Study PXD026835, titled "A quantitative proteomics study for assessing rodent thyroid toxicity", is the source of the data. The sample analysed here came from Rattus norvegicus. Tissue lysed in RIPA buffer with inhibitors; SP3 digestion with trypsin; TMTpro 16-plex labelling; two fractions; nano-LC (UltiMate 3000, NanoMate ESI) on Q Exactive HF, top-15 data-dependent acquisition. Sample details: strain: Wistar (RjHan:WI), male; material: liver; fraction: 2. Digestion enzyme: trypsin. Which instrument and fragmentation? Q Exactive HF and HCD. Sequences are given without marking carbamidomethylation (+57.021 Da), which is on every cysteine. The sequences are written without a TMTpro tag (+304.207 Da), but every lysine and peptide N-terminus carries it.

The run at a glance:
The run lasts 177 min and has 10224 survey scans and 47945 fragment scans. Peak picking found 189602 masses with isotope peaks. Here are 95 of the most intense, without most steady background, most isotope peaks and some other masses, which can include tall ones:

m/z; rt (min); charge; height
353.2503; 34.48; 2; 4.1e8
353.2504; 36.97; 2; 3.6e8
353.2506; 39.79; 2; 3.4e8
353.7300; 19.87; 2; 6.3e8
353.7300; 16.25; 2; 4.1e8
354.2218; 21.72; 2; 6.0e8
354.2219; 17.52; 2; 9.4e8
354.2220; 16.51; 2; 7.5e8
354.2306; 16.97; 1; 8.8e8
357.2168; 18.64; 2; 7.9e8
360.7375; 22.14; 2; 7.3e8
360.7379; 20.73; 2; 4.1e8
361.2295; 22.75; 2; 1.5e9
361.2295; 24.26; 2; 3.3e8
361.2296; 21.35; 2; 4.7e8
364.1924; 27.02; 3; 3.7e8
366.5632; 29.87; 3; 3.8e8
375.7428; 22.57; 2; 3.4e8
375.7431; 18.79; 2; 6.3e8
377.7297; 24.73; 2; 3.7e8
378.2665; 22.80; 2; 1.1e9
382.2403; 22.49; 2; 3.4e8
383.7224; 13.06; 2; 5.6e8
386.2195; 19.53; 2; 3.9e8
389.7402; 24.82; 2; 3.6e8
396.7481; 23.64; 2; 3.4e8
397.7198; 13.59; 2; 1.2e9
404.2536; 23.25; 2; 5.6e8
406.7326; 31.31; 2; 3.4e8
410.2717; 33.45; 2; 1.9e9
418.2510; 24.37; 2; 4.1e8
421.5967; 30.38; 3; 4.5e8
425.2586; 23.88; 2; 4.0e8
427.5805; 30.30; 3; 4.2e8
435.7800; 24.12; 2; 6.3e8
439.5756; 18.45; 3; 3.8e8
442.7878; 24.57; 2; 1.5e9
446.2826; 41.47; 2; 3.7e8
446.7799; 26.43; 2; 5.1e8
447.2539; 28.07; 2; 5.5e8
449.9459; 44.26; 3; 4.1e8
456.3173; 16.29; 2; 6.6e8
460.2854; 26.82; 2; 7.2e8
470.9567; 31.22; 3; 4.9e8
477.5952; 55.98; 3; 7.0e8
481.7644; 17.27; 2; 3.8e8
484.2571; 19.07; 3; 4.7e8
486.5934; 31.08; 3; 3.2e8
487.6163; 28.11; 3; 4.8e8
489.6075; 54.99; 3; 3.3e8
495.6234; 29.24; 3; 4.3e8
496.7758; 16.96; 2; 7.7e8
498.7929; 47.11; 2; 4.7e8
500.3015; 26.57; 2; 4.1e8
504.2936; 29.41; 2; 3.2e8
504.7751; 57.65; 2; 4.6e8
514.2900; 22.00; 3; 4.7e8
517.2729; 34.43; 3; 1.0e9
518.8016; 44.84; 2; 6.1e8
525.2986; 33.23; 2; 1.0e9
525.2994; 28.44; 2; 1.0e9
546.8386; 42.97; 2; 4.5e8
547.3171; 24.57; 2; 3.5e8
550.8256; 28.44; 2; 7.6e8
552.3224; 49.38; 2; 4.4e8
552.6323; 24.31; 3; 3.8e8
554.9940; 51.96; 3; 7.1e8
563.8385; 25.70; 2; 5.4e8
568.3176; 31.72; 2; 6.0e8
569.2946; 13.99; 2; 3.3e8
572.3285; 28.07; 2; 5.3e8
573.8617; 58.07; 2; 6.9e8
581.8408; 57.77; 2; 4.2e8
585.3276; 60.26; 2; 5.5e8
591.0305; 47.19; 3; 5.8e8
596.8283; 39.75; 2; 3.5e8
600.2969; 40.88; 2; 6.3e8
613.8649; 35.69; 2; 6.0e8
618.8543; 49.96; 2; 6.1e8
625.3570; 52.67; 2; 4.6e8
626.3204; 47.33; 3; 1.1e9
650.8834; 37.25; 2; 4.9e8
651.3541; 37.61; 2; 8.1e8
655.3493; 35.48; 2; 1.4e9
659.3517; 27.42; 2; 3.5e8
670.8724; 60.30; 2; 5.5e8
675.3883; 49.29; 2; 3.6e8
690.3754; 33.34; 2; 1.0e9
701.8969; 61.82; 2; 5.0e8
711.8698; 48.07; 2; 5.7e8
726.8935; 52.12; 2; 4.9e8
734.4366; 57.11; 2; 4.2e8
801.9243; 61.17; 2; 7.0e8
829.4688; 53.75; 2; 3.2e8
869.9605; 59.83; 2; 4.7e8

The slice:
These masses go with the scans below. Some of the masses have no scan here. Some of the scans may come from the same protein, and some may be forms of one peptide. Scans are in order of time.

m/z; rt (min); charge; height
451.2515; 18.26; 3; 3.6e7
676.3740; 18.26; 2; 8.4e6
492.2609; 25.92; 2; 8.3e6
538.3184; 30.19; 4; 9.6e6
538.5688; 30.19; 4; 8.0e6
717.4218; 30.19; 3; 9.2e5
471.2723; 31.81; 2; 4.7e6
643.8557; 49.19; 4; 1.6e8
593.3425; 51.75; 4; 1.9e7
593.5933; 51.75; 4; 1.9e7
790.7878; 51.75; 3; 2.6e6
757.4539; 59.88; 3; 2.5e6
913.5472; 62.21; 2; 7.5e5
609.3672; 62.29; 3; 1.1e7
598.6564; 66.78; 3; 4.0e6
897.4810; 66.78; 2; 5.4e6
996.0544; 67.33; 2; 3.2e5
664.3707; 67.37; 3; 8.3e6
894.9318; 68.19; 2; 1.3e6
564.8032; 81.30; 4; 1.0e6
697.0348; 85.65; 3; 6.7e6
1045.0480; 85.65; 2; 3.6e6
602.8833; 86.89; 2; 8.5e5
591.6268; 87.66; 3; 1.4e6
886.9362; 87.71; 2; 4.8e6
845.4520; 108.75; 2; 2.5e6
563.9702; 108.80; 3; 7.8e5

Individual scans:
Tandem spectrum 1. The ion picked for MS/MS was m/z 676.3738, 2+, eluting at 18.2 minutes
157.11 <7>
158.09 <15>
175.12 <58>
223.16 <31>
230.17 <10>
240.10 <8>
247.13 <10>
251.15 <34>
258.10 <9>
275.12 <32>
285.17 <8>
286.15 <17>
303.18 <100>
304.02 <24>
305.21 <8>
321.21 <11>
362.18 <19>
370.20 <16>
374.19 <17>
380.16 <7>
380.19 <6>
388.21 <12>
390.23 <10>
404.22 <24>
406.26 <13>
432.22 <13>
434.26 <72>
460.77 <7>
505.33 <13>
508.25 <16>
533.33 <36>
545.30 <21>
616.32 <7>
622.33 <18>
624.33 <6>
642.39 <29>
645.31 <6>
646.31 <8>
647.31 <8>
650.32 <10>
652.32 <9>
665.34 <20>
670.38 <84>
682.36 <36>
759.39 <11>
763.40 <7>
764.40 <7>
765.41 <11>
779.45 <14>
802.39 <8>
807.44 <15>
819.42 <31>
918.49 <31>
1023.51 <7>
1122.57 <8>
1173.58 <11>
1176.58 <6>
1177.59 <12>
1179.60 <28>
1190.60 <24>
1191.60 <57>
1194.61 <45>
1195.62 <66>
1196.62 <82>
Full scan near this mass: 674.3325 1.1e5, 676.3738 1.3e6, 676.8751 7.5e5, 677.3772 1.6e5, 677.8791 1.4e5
Possible sequences:
1. EVHHIEQR	0.99
Fragment assignments:
157.11 y1-18
158.09 y1-17
175.12 y1
223.16 internal HI-28
247.13 internal HH-28
251.15 internal HI
275.12 internal HH
285.17 y2-18
286.15 y2-17
303.18 y2
305.21 intact tag
362.18 internal HIE-18
374.19 internal VHH
380.19 internal HIE
388.21 internal HHI
404.22 b4(2+)
406.26 a1
432.22 y3
434.26 b1
460.77 b5(2+)
505.33 a2
508.25 internal HIEQ
533.33 b2
545.30 y4
642.39 a3
665.34 y5-17
670.38 b3
682.36 y5
779.45 a4
802.39 y6-17
807.44 b4
819.42 y6
918.49 y7

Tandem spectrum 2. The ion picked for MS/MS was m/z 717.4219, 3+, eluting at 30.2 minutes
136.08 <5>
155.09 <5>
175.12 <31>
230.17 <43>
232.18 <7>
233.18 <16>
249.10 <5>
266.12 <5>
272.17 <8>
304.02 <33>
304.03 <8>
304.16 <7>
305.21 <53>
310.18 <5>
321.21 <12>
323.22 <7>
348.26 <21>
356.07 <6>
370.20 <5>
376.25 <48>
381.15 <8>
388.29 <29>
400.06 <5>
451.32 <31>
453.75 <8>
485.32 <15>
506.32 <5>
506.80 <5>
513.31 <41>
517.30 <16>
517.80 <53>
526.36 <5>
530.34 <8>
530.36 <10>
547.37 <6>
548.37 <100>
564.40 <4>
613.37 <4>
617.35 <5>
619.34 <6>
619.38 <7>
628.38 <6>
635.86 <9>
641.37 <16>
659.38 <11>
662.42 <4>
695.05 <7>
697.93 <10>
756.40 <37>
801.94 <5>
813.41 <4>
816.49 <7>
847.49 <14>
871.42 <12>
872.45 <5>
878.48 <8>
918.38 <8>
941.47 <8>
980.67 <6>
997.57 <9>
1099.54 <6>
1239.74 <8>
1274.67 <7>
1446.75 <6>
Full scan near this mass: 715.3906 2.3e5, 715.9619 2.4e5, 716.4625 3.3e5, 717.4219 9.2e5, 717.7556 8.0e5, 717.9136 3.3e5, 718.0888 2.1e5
Possible sequences:
1. AHQN[Deamidated]GQASAKPK	0.99
Fragment assignments:
305.21 intact tag
348.26 a1
376.25 b1
381.15 internal HQN[Deamidated]
451.32 y1
485.32 a2
513.31 b2
526.36 y4(2+)
530.36 y2-18
548.37 y2
613.37 a3
641.37 b3
662.42 internal ASAK
697.93 y8(2+)
756.40 b4
801.94 b10(2+)
813.41 b5
941.47 b6
980.67 y3
1099.54 b8

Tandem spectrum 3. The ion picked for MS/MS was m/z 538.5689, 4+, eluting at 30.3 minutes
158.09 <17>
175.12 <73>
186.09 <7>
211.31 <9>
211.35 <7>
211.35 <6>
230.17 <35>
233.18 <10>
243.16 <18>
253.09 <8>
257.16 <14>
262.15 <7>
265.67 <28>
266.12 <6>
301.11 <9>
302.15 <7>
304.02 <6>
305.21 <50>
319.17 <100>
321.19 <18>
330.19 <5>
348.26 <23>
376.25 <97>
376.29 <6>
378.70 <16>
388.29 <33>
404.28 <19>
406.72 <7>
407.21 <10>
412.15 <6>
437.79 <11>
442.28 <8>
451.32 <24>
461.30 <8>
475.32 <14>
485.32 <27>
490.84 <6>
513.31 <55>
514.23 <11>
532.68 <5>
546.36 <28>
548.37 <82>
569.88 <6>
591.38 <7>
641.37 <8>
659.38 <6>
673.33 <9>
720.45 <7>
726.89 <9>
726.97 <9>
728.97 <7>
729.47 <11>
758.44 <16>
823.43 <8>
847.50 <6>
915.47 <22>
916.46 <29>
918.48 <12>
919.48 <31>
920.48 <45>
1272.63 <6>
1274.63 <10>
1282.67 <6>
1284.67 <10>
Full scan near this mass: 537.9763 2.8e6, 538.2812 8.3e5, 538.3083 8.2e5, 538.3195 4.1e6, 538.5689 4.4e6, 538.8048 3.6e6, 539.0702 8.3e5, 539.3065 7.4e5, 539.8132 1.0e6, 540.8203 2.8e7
Possible sequences:
1. AHQN[Deamidated]GQASAKPK with an M+1 precursor	0.90
Fragment assignments:
257.16 b2(2+)
301.11 internal QN[Deamidated]G
305.21 intact tag
321.19 b3(2+)
348.26 a1
376.25 b1
378.70 b4(2+)
407.21 b5(2+)
451.32 y1
485.32 a2
490.84 y3(2+)
513.31 b2
548.37 y2
569.88 y5(2+)
591.38 internal SAK
641.37 b3

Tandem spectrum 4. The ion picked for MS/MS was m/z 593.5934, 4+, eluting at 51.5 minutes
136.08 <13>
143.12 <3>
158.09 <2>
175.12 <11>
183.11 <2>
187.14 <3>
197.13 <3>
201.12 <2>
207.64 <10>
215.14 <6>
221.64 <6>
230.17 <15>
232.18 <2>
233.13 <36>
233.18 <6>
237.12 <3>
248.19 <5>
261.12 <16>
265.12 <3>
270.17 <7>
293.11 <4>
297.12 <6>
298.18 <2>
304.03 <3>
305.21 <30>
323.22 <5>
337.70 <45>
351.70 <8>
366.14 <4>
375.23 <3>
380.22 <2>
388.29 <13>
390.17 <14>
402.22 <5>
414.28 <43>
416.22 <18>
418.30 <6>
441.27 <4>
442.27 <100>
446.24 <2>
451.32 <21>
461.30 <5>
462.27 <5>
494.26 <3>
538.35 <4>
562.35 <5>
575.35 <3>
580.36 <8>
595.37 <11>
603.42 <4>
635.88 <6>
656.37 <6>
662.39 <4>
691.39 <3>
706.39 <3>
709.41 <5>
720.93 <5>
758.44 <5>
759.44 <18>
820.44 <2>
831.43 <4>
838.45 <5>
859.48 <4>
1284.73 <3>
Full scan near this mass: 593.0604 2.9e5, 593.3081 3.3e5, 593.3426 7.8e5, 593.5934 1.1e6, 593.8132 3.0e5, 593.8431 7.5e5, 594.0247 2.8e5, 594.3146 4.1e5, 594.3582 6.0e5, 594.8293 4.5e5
Possible sequences:
1. HPYEVGIKEEEK with an M+1 precursor	0.99
Fragment assignments:
136.08 Imm-Y
221.64 b1(2+)
233.13 internal PY-28
261.12 internal PY
265.12 internal YE-28
270.17 b2(2+)
293.11 internal YE
305.21 intact tag
351.70 b3(2+)
390.17 internal PYE
414.28 a1
416.22 b4(2+)
442.27 b1
451.32 y1
494.26 b6(2+)
562.35 y2-18
580.36 y2
603.42 internal GIK
635.88 y5(2+)
691.39 y3-18
709.41 y3
720.93 y7(2+)
758.44 b8-17(2+)
820.44 y4-18
831.43 b4
838.45 y4

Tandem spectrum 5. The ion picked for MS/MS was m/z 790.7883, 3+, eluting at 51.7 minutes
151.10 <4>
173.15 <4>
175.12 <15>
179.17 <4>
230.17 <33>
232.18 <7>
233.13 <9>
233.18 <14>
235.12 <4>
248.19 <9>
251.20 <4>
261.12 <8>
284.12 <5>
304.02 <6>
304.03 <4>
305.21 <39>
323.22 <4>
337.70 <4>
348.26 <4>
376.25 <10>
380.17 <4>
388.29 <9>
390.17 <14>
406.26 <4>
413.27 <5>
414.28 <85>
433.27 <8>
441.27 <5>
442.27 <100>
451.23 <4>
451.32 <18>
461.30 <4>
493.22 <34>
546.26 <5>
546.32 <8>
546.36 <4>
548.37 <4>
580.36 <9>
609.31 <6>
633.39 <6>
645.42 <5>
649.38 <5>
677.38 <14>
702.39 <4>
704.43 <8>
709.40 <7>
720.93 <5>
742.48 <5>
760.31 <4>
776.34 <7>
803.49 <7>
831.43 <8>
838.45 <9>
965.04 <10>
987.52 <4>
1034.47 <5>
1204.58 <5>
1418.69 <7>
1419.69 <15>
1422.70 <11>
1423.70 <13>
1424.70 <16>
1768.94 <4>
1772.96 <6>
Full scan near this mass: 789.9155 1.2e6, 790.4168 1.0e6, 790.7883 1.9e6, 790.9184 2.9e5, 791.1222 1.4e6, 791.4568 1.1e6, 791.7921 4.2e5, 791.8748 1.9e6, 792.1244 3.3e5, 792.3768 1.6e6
Possible sequences:
1. HPYEVGIKEEEK	0.99
Fragment assignments:
305.21 intact tag
390.17 internal PYE
414.28 a1
442.27 b1
451.32 y1
546.26 internal PYEVG
580.36 y2
702.39 b3
709.40 y3
720.93 y7(2+)
831.43 b4
838.45 y4
965.04 y11(2+)
987.52 b6
Apparently also in the isolation window: AGLSAVPADACSR, 2+, precursor 789.92. Ions: y1 175.12, b2 433.27, y4 493.22, b3 546.36, b4 633.39, b5 704.43, y7 776.34, b6 803.49

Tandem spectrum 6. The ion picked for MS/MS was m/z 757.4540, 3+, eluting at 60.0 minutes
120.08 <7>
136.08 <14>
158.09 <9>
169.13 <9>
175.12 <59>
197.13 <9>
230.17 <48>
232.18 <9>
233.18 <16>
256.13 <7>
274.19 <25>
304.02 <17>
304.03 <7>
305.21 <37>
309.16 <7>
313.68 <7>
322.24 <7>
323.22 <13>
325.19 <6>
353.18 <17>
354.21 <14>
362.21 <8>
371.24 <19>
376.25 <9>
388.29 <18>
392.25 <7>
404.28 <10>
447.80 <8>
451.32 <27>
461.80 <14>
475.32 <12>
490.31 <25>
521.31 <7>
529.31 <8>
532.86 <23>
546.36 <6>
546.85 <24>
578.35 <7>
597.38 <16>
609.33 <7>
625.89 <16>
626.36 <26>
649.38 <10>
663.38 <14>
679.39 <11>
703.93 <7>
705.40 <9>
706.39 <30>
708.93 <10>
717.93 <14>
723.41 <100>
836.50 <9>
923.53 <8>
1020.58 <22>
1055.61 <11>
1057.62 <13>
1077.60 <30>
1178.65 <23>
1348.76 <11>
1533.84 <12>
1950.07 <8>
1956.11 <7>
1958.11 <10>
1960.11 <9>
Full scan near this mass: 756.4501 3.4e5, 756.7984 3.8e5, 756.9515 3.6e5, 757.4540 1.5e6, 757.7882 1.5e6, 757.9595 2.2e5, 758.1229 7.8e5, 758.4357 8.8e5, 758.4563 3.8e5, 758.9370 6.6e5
Possible sequences:
1. KGQGLTGPSLPPGTPVR	0.99
Fragment assignments:
158.09 y1-17
169.13 internal PV-28
175.12 y1
197.13 internal PV
256.13 internal TGP
274.19 y2
305.21 intact tag
313.68 y6(2+)
353.18 internal PPGT
354.21 y3-17
362.21 y7(2+)
371.24 y3
461.80 b3(2+)
490.31 b4(2+)
529.31 y5
546.85 b5(2+)
597.38 b6(2+)
609.33 y6-17
625.89 b7(2+)
626.36 y6
705.40 y7-18
706.39 y7-17
708.93 b9-18(2+)
717.93 b9(2+)
723.41 y7
836.50 y8
923.53 y9
1020.58 y10
1077.60 y11
1178.65 y12
1348.76 y14
1533.84 y16

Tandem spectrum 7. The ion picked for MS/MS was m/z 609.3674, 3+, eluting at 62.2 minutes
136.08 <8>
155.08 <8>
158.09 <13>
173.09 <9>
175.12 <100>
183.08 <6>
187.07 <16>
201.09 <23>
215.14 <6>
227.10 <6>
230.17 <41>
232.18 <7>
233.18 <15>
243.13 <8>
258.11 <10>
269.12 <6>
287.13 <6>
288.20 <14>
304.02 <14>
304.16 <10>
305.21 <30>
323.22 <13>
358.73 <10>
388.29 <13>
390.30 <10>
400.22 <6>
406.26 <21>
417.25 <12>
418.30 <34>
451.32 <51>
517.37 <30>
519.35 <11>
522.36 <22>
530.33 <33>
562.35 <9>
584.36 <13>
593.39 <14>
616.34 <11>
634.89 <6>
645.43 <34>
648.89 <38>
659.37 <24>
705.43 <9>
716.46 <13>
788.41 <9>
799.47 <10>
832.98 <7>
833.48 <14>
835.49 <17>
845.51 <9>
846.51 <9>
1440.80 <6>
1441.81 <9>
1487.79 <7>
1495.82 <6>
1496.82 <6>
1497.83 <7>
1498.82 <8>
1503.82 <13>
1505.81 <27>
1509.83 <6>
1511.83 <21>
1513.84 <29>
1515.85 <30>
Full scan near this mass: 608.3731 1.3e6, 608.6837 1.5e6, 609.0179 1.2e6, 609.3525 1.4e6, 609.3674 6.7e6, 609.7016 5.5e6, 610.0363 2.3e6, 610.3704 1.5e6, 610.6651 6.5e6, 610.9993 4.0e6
Possible sequences:
1. TISKEEILER	0.99
Fragment assignments:
158.09 y1-17
175.12 y1
287.13 y2-17
304.16 y2
305.21 intact tag
400.22 y3-17
406.26 b1
417.25 y3
519.35 b2
530.33 y4
584.36 b5(2+)
648.89 b6(2+)
659.37 y5
705.43 b7(2+)
788.41 y6
Apparently also in the isolation window: IVQAEGEAEAAK, 3+, precursor 608.68. Ions: y1 451.32, b2 517.37, y2 522.36, y3 593.39, b3 645.43, b4 716.46, b5 845.51

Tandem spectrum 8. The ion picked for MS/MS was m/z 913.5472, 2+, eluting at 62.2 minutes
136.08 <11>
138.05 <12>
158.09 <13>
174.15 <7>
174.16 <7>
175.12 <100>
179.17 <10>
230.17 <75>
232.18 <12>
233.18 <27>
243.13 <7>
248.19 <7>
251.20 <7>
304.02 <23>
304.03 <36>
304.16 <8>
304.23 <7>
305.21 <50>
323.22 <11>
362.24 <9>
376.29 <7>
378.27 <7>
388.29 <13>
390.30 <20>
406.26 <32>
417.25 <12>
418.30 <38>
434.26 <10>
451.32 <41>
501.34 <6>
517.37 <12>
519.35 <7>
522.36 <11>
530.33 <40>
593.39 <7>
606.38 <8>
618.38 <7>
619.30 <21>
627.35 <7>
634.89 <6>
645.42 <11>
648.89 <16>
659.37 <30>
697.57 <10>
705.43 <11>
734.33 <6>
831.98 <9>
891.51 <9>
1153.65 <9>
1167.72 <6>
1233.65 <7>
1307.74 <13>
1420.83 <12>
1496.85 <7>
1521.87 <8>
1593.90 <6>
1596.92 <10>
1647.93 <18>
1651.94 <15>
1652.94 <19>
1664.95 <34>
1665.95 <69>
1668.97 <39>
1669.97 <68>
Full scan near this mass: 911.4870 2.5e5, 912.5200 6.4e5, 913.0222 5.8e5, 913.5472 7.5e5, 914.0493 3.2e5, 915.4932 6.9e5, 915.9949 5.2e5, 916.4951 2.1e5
Same neutral mass as scan 7, at another charge and at about the same time. Recurring here: scan 7's b2, b6(2+), b7(2+), y1, y2, y3, y4 and y5.
Possible sequences:
1. TISKEEILER	0.99
Fragment assignments:
158.09 y1-17
175.12 y1
304.16 y2
305.21 intact tag
378.27 a1
406.26 b1
417.25 y3
501.34 b2-18
519.35 b2
530.33 y4
606.38 b3
648.89 b6(2+)
659.37 y5
705.43 b7(2+)
1167.72 b5
1307.74 y8
1420.83 y9

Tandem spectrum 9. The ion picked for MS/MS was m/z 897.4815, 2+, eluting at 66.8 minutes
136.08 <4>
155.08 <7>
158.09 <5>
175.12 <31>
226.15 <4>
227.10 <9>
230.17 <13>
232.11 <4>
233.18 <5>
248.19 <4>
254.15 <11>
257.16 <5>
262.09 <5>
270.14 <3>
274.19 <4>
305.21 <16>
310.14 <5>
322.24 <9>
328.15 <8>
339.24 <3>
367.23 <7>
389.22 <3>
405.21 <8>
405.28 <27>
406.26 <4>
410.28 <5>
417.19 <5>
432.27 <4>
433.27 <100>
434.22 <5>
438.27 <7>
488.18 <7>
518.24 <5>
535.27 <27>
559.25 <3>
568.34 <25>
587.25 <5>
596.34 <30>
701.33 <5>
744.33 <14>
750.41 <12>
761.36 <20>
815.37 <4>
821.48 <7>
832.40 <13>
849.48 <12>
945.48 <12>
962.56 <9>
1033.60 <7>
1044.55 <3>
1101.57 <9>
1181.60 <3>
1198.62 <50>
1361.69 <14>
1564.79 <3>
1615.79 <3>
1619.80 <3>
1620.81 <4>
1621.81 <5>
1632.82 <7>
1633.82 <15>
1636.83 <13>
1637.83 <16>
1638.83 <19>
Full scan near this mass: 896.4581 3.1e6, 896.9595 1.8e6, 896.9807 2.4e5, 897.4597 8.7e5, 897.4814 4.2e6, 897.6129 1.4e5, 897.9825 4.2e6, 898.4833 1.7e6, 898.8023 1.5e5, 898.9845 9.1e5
Possible sequences:
1. QYPGVLAPETCVR	0.99
Fragment assignments:
136.08 Imm-Y
155.08 internal PG
158.09 y1-17
175.12 y1
227.10 internal PE
254.15 internal PGV
257.16 y2-17
262.09 internal TC
274.19 y2
305.21 intact tag
310.14 internal PET-18
328.15 internal PET
367.23 internal PGVL
405.28 a1
417.19 y3-17
433.27 b1
434.22 y3
438.27 internal PGVLA
488.18 internal PETC
518.24 y4-17
535.27 y4
568.34 a2
587.25 internal PETCV
596.34 b2
744.33 y6-17
750.41 b4
761.36 y6
815.37 y7-17
821.48 a5
832.40 y7
849.48 b5
945.48 y8
962.56 b6
1033.60 b7
1044.55 y9
1101.57 y10
1181.60 y11-17
1198.62 y11
1361.69 y12

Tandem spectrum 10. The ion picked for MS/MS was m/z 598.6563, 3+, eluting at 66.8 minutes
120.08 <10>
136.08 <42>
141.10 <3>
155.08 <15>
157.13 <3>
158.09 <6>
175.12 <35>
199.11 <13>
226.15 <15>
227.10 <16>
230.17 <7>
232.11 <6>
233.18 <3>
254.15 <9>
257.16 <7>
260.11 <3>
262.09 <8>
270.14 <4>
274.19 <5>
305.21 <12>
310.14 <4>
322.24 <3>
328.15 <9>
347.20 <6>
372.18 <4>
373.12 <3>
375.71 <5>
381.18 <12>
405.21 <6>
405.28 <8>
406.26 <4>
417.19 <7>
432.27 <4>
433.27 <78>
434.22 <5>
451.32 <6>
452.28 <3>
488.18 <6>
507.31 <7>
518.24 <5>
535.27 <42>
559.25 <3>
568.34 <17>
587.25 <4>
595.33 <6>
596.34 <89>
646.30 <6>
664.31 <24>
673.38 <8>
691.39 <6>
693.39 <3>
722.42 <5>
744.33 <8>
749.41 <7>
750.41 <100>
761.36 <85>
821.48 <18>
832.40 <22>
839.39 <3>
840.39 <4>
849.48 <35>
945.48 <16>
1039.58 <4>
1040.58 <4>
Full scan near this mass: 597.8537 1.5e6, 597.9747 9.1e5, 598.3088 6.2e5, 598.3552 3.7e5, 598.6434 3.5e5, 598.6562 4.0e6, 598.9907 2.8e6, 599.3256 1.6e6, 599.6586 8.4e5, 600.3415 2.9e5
The same neutral mass as scan 9, in a different charge state and at about the same time. Shared peaks include scan 9's b5, y1, y2, y3, y4, y6, y7 and y8.
Possible sequences:
1. QYPGVLAPETCVR	0.99
Fragment assignments:
136.08 Imm-Y
155.08 internal PG
158.09 y1-17
175.12 y1
199.11 internal PE-28
227.10 internal PE
232.11 internal CV-28
254.15 internal PGV
257.16 y2-17
260.11 internal CV
262.09 internal TC
274.19 y2
305.21 intact tag
310.14 internal PET-18
328.15 internal PET
372.18 y6-18(2+)
381.18 y6(2+)
405.28 a1
417.19 y3-17
433.27 b1
434.22 y3
488.18 internal PETC
518.24 y4-17
535.27 y4
568.34 a2
587.25 internal PETCV
596.34 b2
646.30 y5-18
664.31 y5
693.39 b3
722.42 a4
744.33 y6-17
750.41 b4
761.36 y6
821.48 a5
832.40 y7
849.48 b5
945.48 y8

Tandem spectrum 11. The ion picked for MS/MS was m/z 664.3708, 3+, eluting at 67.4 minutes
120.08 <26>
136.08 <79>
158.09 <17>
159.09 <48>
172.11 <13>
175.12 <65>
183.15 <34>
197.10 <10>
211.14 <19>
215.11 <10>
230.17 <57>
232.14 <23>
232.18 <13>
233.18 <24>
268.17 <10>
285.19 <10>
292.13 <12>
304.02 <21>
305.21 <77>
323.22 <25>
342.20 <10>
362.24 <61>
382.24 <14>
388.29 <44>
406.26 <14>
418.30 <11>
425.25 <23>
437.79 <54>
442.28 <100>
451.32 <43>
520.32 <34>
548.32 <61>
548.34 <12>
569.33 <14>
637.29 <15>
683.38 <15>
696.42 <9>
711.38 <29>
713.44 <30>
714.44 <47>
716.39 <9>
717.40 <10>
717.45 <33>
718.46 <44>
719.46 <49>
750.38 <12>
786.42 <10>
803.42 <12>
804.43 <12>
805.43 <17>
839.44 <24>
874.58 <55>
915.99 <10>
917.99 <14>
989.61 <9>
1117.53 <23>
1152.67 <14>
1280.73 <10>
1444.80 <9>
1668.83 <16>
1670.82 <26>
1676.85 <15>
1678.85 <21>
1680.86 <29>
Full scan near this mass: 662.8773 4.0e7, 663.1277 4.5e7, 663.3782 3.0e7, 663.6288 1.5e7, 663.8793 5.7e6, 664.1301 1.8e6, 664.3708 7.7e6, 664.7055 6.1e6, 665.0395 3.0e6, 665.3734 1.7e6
Possible sequences:
1. GWYQYDKPLGR	0.99
Fragment assignments:
136.08 Imm-Y
158.09 y1-17
159.09 Imm-W
175.12 y1
183.15 internal PL-28
211.14 internal PL
215.11 y2-17
232.14 y2
268.17 internal PLG
292.13 internal YQ
305.21 intact tag
362.24 b1
425.25 y4-17
437.79 y5(2+)
442.28 y4
520.32 a2
548.32 b2
548.34 internal DK
683.38 a3
711.38 b3
839.44 b4
874.58 y5
989.61 y6
1117.53 b6
1152.67 y7
1280.73 y8

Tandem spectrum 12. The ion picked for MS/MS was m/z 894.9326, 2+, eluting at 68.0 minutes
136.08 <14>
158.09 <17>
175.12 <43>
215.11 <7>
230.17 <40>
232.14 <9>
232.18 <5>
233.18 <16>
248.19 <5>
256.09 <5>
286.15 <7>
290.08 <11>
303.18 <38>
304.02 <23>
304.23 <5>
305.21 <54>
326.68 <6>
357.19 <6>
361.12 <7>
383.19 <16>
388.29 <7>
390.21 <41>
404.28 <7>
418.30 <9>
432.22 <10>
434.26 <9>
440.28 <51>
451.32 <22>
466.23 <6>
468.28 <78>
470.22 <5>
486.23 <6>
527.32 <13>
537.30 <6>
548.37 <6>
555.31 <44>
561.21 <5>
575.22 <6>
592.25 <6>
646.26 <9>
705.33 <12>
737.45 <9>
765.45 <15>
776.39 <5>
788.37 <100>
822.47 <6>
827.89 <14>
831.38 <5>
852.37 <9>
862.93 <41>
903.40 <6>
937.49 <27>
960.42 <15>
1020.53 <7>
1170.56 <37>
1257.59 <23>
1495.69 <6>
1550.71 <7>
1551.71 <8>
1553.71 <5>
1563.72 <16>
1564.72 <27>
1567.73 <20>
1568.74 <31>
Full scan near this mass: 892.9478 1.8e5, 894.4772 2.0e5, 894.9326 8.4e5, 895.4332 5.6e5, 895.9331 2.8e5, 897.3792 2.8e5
Possible sequences:
1. YSPLGDM[Oxidation]LCEAGR	0.99
Fragment assignments:
136.08 Imm-Y
158.09 y1-17
175.12 y1
215.11 y2-17
232.14 y2
286.15 y3-17
303.18 y3
305.21 intact tag
361.12 internal CEA
383.19 internal PLGD
432.22 y4
440.28 a1
468.28 b1
527.32 a2
537.30 b2-18
555.31 b2
575.22 y5-17
592.25 y5
705.33 y6
737.45 a4
765.45 b4
788.37 y7-64
822.47 b5
852.37 y7
862.93 precursor-64(2+)
903.40 y8-64
937.49 b6
960.42 y9-64
1020.53 b7-64
1170.56 y11-64
1257.59 y12-64

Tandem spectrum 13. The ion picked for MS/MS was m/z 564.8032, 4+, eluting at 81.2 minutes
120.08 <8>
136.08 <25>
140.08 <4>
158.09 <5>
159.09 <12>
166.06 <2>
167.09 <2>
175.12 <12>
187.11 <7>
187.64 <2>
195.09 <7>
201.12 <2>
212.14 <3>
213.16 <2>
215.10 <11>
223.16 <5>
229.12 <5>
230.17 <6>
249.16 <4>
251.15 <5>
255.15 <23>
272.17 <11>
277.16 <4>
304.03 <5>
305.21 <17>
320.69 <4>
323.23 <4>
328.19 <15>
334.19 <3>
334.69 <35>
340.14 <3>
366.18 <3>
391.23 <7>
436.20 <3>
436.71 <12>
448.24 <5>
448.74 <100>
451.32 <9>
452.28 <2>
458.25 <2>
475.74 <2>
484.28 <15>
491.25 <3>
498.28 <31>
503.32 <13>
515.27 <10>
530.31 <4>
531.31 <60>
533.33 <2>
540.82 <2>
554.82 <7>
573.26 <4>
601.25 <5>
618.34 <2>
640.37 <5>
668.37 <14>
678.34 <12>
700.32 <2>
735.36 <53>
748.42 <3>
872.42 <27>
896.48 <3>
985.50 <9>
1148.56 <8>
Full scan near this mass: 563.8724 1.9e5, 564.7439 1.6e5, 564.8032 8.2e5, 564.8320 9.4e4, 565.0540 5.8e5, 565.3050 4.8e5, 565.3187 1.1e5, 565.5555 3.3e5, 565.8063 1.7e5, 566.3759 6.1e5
Possible sequences:
1. PEHIDVIYLHGYGWPR	0.99
Fragment assignments:
136.08 Imm-Y
158.09 y1-17
159.09 Imm-W
167.09 internal HG-28
175.12 y1
187.11 internal DV-28
195.09 internal HG
201.12 internal ID-28
213.16 internal VI
215.10 internal DV
223.16 internal HI-28
229.12 internal ID
249.16 internal IY-28
251.15 internal HI
255.15 y2-17
272.17 y2
277.16 internal IY
305.21 intact tag
328.19 internal IDV
334.69 b3(2+)
366.18 internal HID
391.23 b4(2+)
436.71 y7(2+)
448.74 b5(2+)
458.25 y3
491.25 internal DVIY
498.28 b6(2+)
503.32 a2
515.27 y4
531.31 b2
554.82 b7(2+)
640.37 a3
668.37 b3
678.34 y5
735.36 y6
872.42 y7
896.48 b5
985.50 y8
1148.56 y9

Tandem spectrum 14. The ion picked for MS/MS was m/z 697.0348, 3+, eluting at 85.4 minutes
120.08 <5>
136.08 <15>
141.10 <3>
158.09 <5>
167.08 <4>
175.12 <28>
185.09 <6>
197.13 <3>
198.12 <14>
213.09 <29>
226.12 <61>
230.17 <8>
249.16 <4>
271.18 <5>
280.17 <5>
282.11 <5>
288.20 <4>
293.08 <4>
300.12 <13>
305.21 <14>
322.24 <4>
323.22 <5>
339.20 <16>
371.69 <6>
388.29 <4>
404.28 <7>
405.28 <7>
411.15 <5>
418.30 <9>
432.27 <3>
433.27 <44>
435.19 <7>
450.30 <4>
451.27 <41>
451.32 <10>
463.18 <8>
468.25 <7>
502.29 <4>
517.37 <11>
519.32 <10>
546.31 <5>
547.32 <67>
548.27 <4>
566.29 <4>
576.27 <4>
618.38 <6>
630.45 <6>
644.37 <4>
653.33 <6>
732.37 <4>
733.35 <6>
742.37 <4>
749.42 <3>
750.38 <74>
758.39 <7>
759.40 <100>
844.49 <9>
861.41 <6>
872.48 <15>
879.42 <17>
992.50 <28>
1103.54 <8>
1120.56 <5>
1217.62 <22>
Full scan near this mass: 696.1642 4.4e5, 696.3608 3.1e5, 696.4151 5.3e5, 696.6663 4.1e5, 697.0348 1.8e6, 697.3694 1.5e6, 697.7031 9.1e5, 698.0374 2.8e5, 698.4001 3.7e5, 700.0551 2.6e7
Possible sequences:
1. QNPDIPQLEPSDYLR	0.99
Fragment assignments:
136.08 Imm-Y
158.09 y1-17
167.08 internal PS-18
175.12 y1
185.09 internal PS
198.12 internal PQ-28
213.09 internal PD
226.12 internal PQ
271.18 y2-17
282.11 internal PSD-18
288.20 y2
300.12 internal PSD
305.21 intact tag
339.20 internal IPQ
405.28 a1
433.27 b1
451.27 y3
463.18 internal PSDY
468.25 internal PQLE
519.32 a2
547.32 b2
566.29 y4
576.27 internal PSDYL
644.37 b3
653.33 y5
732.37 y6-18
733.35 y6-17
742.37 b4-17
750.38 y6
759.40 b4
844.49 a5
861.41 y7-18
872.48 b5
879.42 y7
992.50 y8
1103.54 y9-17
1120.56 y9
1217.62 y10

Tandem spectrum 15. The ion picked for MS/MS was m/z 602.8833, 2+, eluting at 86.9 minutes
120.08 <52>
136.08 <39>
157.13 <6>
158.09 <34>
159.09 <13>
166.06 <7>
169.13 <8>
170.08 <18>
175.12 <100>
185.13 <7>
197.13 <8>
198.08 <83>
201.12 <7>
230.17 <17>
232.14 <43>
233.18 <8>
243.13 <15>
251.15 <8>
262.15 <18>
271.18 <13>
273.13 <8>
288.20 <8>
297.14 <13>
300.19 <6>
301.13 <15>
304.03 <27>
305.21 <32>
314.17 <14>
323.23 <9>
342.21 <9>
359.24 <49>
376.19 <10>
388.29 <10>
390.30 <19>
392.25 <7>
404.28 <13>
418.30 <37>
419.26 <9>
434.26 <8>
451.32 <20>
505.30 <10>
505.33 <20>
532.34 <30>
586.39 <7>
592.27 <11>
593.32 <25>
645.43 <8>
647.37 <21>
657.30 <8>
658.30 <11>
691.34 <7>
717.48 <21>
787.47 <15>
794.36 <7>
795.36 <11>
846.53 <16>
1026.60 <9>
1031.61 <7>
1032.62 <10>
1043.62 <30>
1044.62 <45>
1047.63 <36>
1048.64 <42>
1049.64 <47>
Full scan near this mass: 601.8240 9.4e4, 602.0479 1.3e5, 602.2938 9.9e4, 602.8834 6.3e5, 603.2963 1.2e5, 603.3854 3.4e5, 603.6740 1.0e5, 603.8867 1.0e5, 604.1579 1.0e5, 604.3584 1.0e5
Possible sequences:
1. ISVLEALR	0.99
Fragment assignments:
158.09 y1-17
175.12 y1
271.18 y2-17
288.20 y2
300.19 internal SVL
305.21 intact tag
314.17 internal LEA
342.21 y3-17
359.24 y3
390.30 a1
418.30 b1
505.33 b2
586.39 b3-18
717.48 b4
787.47 y7
846.53 b5

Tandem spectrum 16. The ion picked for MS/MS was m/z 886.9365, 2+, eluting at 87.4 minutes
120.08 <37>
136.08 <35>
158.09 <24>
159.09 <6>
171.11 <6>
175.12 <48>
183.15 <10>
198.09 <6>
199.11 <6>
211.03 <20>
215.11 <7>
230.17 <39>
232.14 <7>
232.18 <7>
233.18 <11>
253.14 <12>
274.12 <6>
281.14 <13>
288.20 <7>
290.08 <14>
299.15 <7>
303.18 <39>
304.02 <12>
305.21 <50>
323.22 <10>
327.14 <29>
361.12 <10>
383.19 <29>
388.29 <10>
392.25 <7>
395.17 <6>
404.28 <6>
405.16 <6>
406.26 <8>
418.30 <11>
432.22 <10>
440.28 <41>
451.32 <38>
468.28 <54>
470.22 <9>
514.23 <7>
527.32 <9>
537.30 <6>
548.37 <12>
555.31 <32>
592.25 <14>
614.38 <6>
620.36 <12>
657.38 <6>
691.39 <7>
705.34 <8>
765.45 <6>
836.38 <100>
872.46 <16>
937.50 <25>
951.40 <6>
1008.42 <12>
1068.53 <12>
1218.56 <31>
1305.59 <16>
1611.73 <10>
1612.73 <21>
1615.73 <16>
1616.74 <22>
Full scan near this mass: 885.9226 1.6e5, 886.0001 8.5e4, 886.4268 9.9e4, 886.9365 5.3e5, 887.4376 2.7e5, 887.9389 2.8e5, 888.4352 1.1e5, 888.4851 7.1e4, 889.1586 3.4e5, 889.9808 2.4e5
Compared with scan 12, this peptide measures about 15.99 Da lighter. The peaks in common include that scan's b4, b6, y1, y2, y3, y4, y5 and y6. Shifted by that mass: that scan's y7 to 836.38.
Possible sequences:
1. YSPLGDMLCEAGR	0.99
Fragment assignments:
136.08 Imm-Y
158.09 y1-17
171.11 internal LG
175.12 y1
215.11 y2-17
232.14 y2
274.12 internal LC
290.08 internal CE
303.18 y3
305.21 intact tag
361.12 internal CEA
383.19 internal PLGD
405.16 internal MLC
432.22 y4
440.28 a1
468.28 b1
514.23 internal PLGDM
527.32 a2
537.30 b2-18
555.31 b2
592.25 y5
705.34 y6
765.45 b4
836.38 y7
937.50 b6
951.40 y8
1008.42 y9
1068.53 b7
1218.56 y11
1305.59 y12

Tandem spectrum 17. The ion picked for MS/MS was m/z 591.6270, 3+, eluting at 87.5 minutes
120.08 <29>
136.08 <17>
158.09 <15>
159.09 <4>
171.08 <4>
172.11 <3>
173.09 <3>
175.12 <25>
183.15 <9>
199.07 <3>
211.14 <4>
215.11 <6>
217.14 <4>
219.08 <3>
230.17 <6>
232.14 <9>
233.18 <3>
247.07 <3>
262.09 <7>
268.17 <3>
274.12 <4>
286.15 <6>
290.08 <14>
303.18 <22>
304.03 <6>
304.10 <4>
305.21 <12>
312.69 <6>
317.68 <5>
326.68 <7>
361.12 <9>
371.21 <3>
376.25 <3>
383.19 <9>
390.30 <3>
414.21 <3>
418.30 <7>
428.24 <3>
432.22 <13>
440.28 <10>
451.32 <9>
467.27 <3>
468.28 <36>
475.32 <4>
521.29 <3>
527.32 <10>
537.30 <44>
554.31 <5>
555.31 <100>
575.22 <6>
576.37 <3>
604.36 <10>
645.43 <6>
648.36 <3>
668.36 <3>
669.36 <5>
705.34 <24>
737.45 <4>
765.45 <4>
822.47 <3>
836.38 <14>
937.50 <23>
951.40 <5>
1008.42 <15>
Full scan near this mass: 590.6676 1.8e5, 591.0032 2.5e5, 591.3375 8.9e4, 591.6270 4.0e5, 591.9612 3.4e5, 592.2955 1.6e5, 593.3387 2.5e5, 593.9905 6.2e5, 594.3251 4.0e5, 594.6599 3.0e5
The same neutral mass as scan 16, at another charge and at about the same time. Shared peaks include scan 16's y1, y2, y3, y4, y6, y7, y8 and y9.
Possible sequences:
1. YSPLGDMLCEAGR	0.99
Fragment assignments:
136.08 Imm-Y
158.09 y1-17
175.12 y1
183.15 internal PL-28
211.14 internal PL
215.11 y2-17
219.08 internal DM-28
232.14 y2
247.07 internal DM
262.09 internal CE-28
268.17 internal PLG
274.12 internal LC
286.15 y3-17
290.08 internal CE
303.18 y3
304.10 internal GDM
305.21 intact tag
361.12 internal CEA
383.19 internal PLGD
414.21 y4-18
432.22 y4
440.28 a1
468.28 b1
527.32 a2
537.30 b2-18
555.31 b2
575.22 y5-17
705.34 y6
737.45 a4
765.45 b4
822.47 b5
836.38 y7
937.50 b6
951.40 y8
1008.42 y9

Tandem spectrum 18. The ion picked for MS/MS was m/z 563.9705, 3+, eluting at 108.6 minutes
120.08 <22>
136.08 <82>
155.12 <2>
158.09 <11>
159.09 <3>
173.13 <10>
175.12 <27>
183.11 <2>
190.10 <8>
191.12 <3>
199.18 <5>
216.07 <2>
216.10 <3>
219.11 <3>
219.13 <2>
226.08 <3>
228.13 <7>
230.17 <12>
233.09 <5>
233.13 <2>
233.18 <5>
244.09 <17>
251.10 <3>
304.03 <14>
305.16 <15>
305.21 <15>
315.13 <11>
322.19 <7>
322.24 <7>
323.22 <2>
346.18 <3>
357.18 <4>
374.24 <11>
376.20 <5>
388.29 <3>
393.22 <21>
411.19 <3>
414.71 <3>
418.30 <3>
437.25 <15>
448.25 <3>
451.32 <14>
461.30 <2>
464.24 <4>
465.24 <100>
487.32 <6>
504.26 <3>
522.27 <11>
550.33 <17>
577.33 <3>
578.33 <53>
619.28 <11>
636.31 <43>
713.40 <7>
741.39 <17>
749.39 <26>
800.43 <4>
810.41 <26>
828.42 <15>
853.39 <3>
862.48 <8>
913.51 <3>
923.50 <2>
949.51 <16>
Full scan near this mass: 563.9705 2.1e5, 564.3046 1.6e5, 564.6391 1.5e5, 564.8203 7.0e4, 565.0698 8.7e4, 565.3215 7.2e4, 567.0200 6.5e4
Possible sequences:
1. CLYSLINEAFR	0.99
Fragment assignments:
120.08 Imm-F
136.08 Imm-Y
158.09 y1-17
175.12 y1
191.12 internal AF-28
216.10 internal NE-28
219.11 internal AF
226.08 internal NE-18
228.13 internal IN
233.09 internal YS-18
244.09 internal NE
251.10 internal YS
305.16 y2-17
305.21 intact tag
315.13 internal NEA
322.19 y2
357.18 internal INE
376.20 y3-17
393.22 y3
437.25 a1
465.24 b1
504.26 y4-18
522.27 y4
550.33 a2
578.33 b2
619.28 y5-17
636.31 y5
713.40 a3
741.39 b3
749.39 y6
800.43 a4
810.41 b4-18
828.42 b4
862.48 y7
923.50 b5-18
949.51 y8

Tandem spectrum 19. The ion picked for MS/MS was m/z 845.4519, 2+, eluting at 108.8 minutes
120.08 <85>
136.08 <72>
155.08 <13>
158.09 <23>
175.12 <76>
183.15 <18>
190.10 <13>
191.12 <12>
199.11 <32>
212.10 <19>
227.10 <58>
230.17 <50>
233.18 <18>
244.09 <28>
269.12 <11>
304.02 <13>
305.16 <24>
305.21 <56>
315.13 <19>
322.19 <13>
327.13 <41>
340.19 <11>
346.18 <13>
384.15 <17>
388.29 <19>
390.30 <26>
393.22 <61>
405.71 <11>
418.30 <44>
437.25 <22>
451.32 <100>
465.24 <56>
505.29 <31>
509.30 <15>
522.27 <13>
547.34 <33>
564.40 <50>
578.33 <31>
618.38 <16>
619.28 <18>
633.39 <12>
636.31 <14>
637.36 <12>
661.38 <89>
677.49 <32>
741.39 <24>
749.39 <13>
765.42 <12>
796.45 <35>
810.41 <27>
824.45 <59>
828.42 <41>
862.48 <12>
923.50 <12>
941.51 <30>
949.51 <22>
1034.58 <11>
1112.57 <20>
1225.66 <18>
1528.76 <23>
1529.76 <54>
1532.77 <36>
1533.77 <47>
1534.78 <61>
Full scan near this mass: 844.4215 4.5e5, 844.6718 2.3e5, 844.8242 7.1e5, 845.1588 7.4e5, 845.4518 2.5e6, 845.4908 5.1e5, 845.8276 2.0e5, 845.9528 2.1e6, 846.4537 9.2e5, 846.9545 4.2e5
Same neutral mass as scan 18, in a different charge state and at about the same time. Shared peaks include that scan's y1, y2, y3, y4, y5, y6, y7 and y8.
Possible sequences:
1. CLYSLINEAFR	0.99
Fragment assignments:
120.08 Imm-F
136.08 Imm-Y
158.09 y1-17
175.12 y1
305.16 y2-17
305.21 intact tag
315.13 internal NEA
322.19 y2
393.22 y3
437.25 a1
465.24 b1
522.27 y4
578.33 b2
619.28 y5-17
636.31 y5
741.39 b3
749.39 y6
810.41 b4-18
828.42 b4
862.48 y7
923.50 b5-18
941.51 b5
949.51 y8
1112.57 y9
1225.66 y10
Apparently also in the isolation window: LENYPIPELGPNDVLLK, 3+, precursor 844.82. Ions: y1 451.32, b2 547.34, y2 564.40, b3 661.38, y3 677.49, b4 824.45, b6 1034.58

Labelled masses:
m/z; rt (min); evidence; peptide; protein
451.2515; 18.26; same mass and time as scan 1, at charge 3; EVHHIEQR; Ehhadh
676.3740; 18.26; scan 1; EVHHIEQR; Ehhadh
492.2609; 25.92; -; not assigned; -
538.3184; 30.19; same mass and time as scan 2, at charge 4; AHQN[Deamidated]GQASAKPK; Ehhadh
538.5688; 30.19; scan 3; AHQN[Deamidated]GQASAKPK with an M+1 precursor; Ehhadh
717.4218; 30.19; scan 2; AHQN[Deamidated]GQASAKPK; Ehhadh
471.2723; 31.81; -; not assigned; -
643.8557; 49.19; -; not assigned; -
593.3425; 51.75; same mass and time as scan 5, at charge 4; HPYEVGIKEEEK; Ehhadh
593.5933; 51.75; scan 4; HPYEVGIKEEEK with an M+1 precursor; Ehhadh
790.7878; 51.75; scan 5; HPYEVGIKEEEK; Ehhadh
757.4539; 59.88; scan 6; KGQGLTGPSLPPGTPVR; Ehhadh
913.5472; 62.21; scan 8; TISKEEILER; Ehhadh
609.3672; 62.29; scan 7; TISKEEILER; Ehhadh
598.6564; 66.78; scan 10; QYPGVLAPETCVR; Ehhadh
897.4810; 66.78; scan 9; QYPGVLAPETCVR; Ehhadh
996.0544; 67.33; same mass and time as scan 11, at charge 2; GWYQYDKPLGR; Ehhadh
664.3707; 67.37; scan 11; GWYQYDKPLGR; Ehhadh
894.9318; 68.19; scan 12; YSPLGDM[Oxidation]LCEAGR; Ehhadh
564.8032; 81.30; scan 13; PEHIDVIYLHGYGWPR; Ehhadh
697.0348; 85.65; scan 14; QNPDIPQLEPSDYLR; Ehhadh
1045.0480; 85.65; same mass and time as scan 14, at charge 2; QNPDIPQLEPSDYLR; Ehhadh
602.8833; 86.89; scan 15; ISVLEALR; Atad3a
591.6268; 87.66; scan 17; YSPLGDMLCEAGR; Ehhadh
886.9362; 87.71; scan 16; YSPLGDMLCEAGR; Ehhadh
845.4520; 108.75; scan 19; CLYSLINEAFR; Ehhadh
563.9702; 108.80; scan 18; CLYSLINEAFR; Ehhadh

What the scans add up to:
- Scans 1, 2, 3, 4, 5, 6, 7, 8, 9, 10, 11, 12, 13, 14, 16, 17, 18 and 19: 11 peptides of Peroxisomal bifunctional enzyme (Ehhadh, P07896). These scans cover residues 222-234, 242-253, 350-361, 534-550, 557-569, 577-587, 604-632, 642-657 and 684-698 of its 722 residues.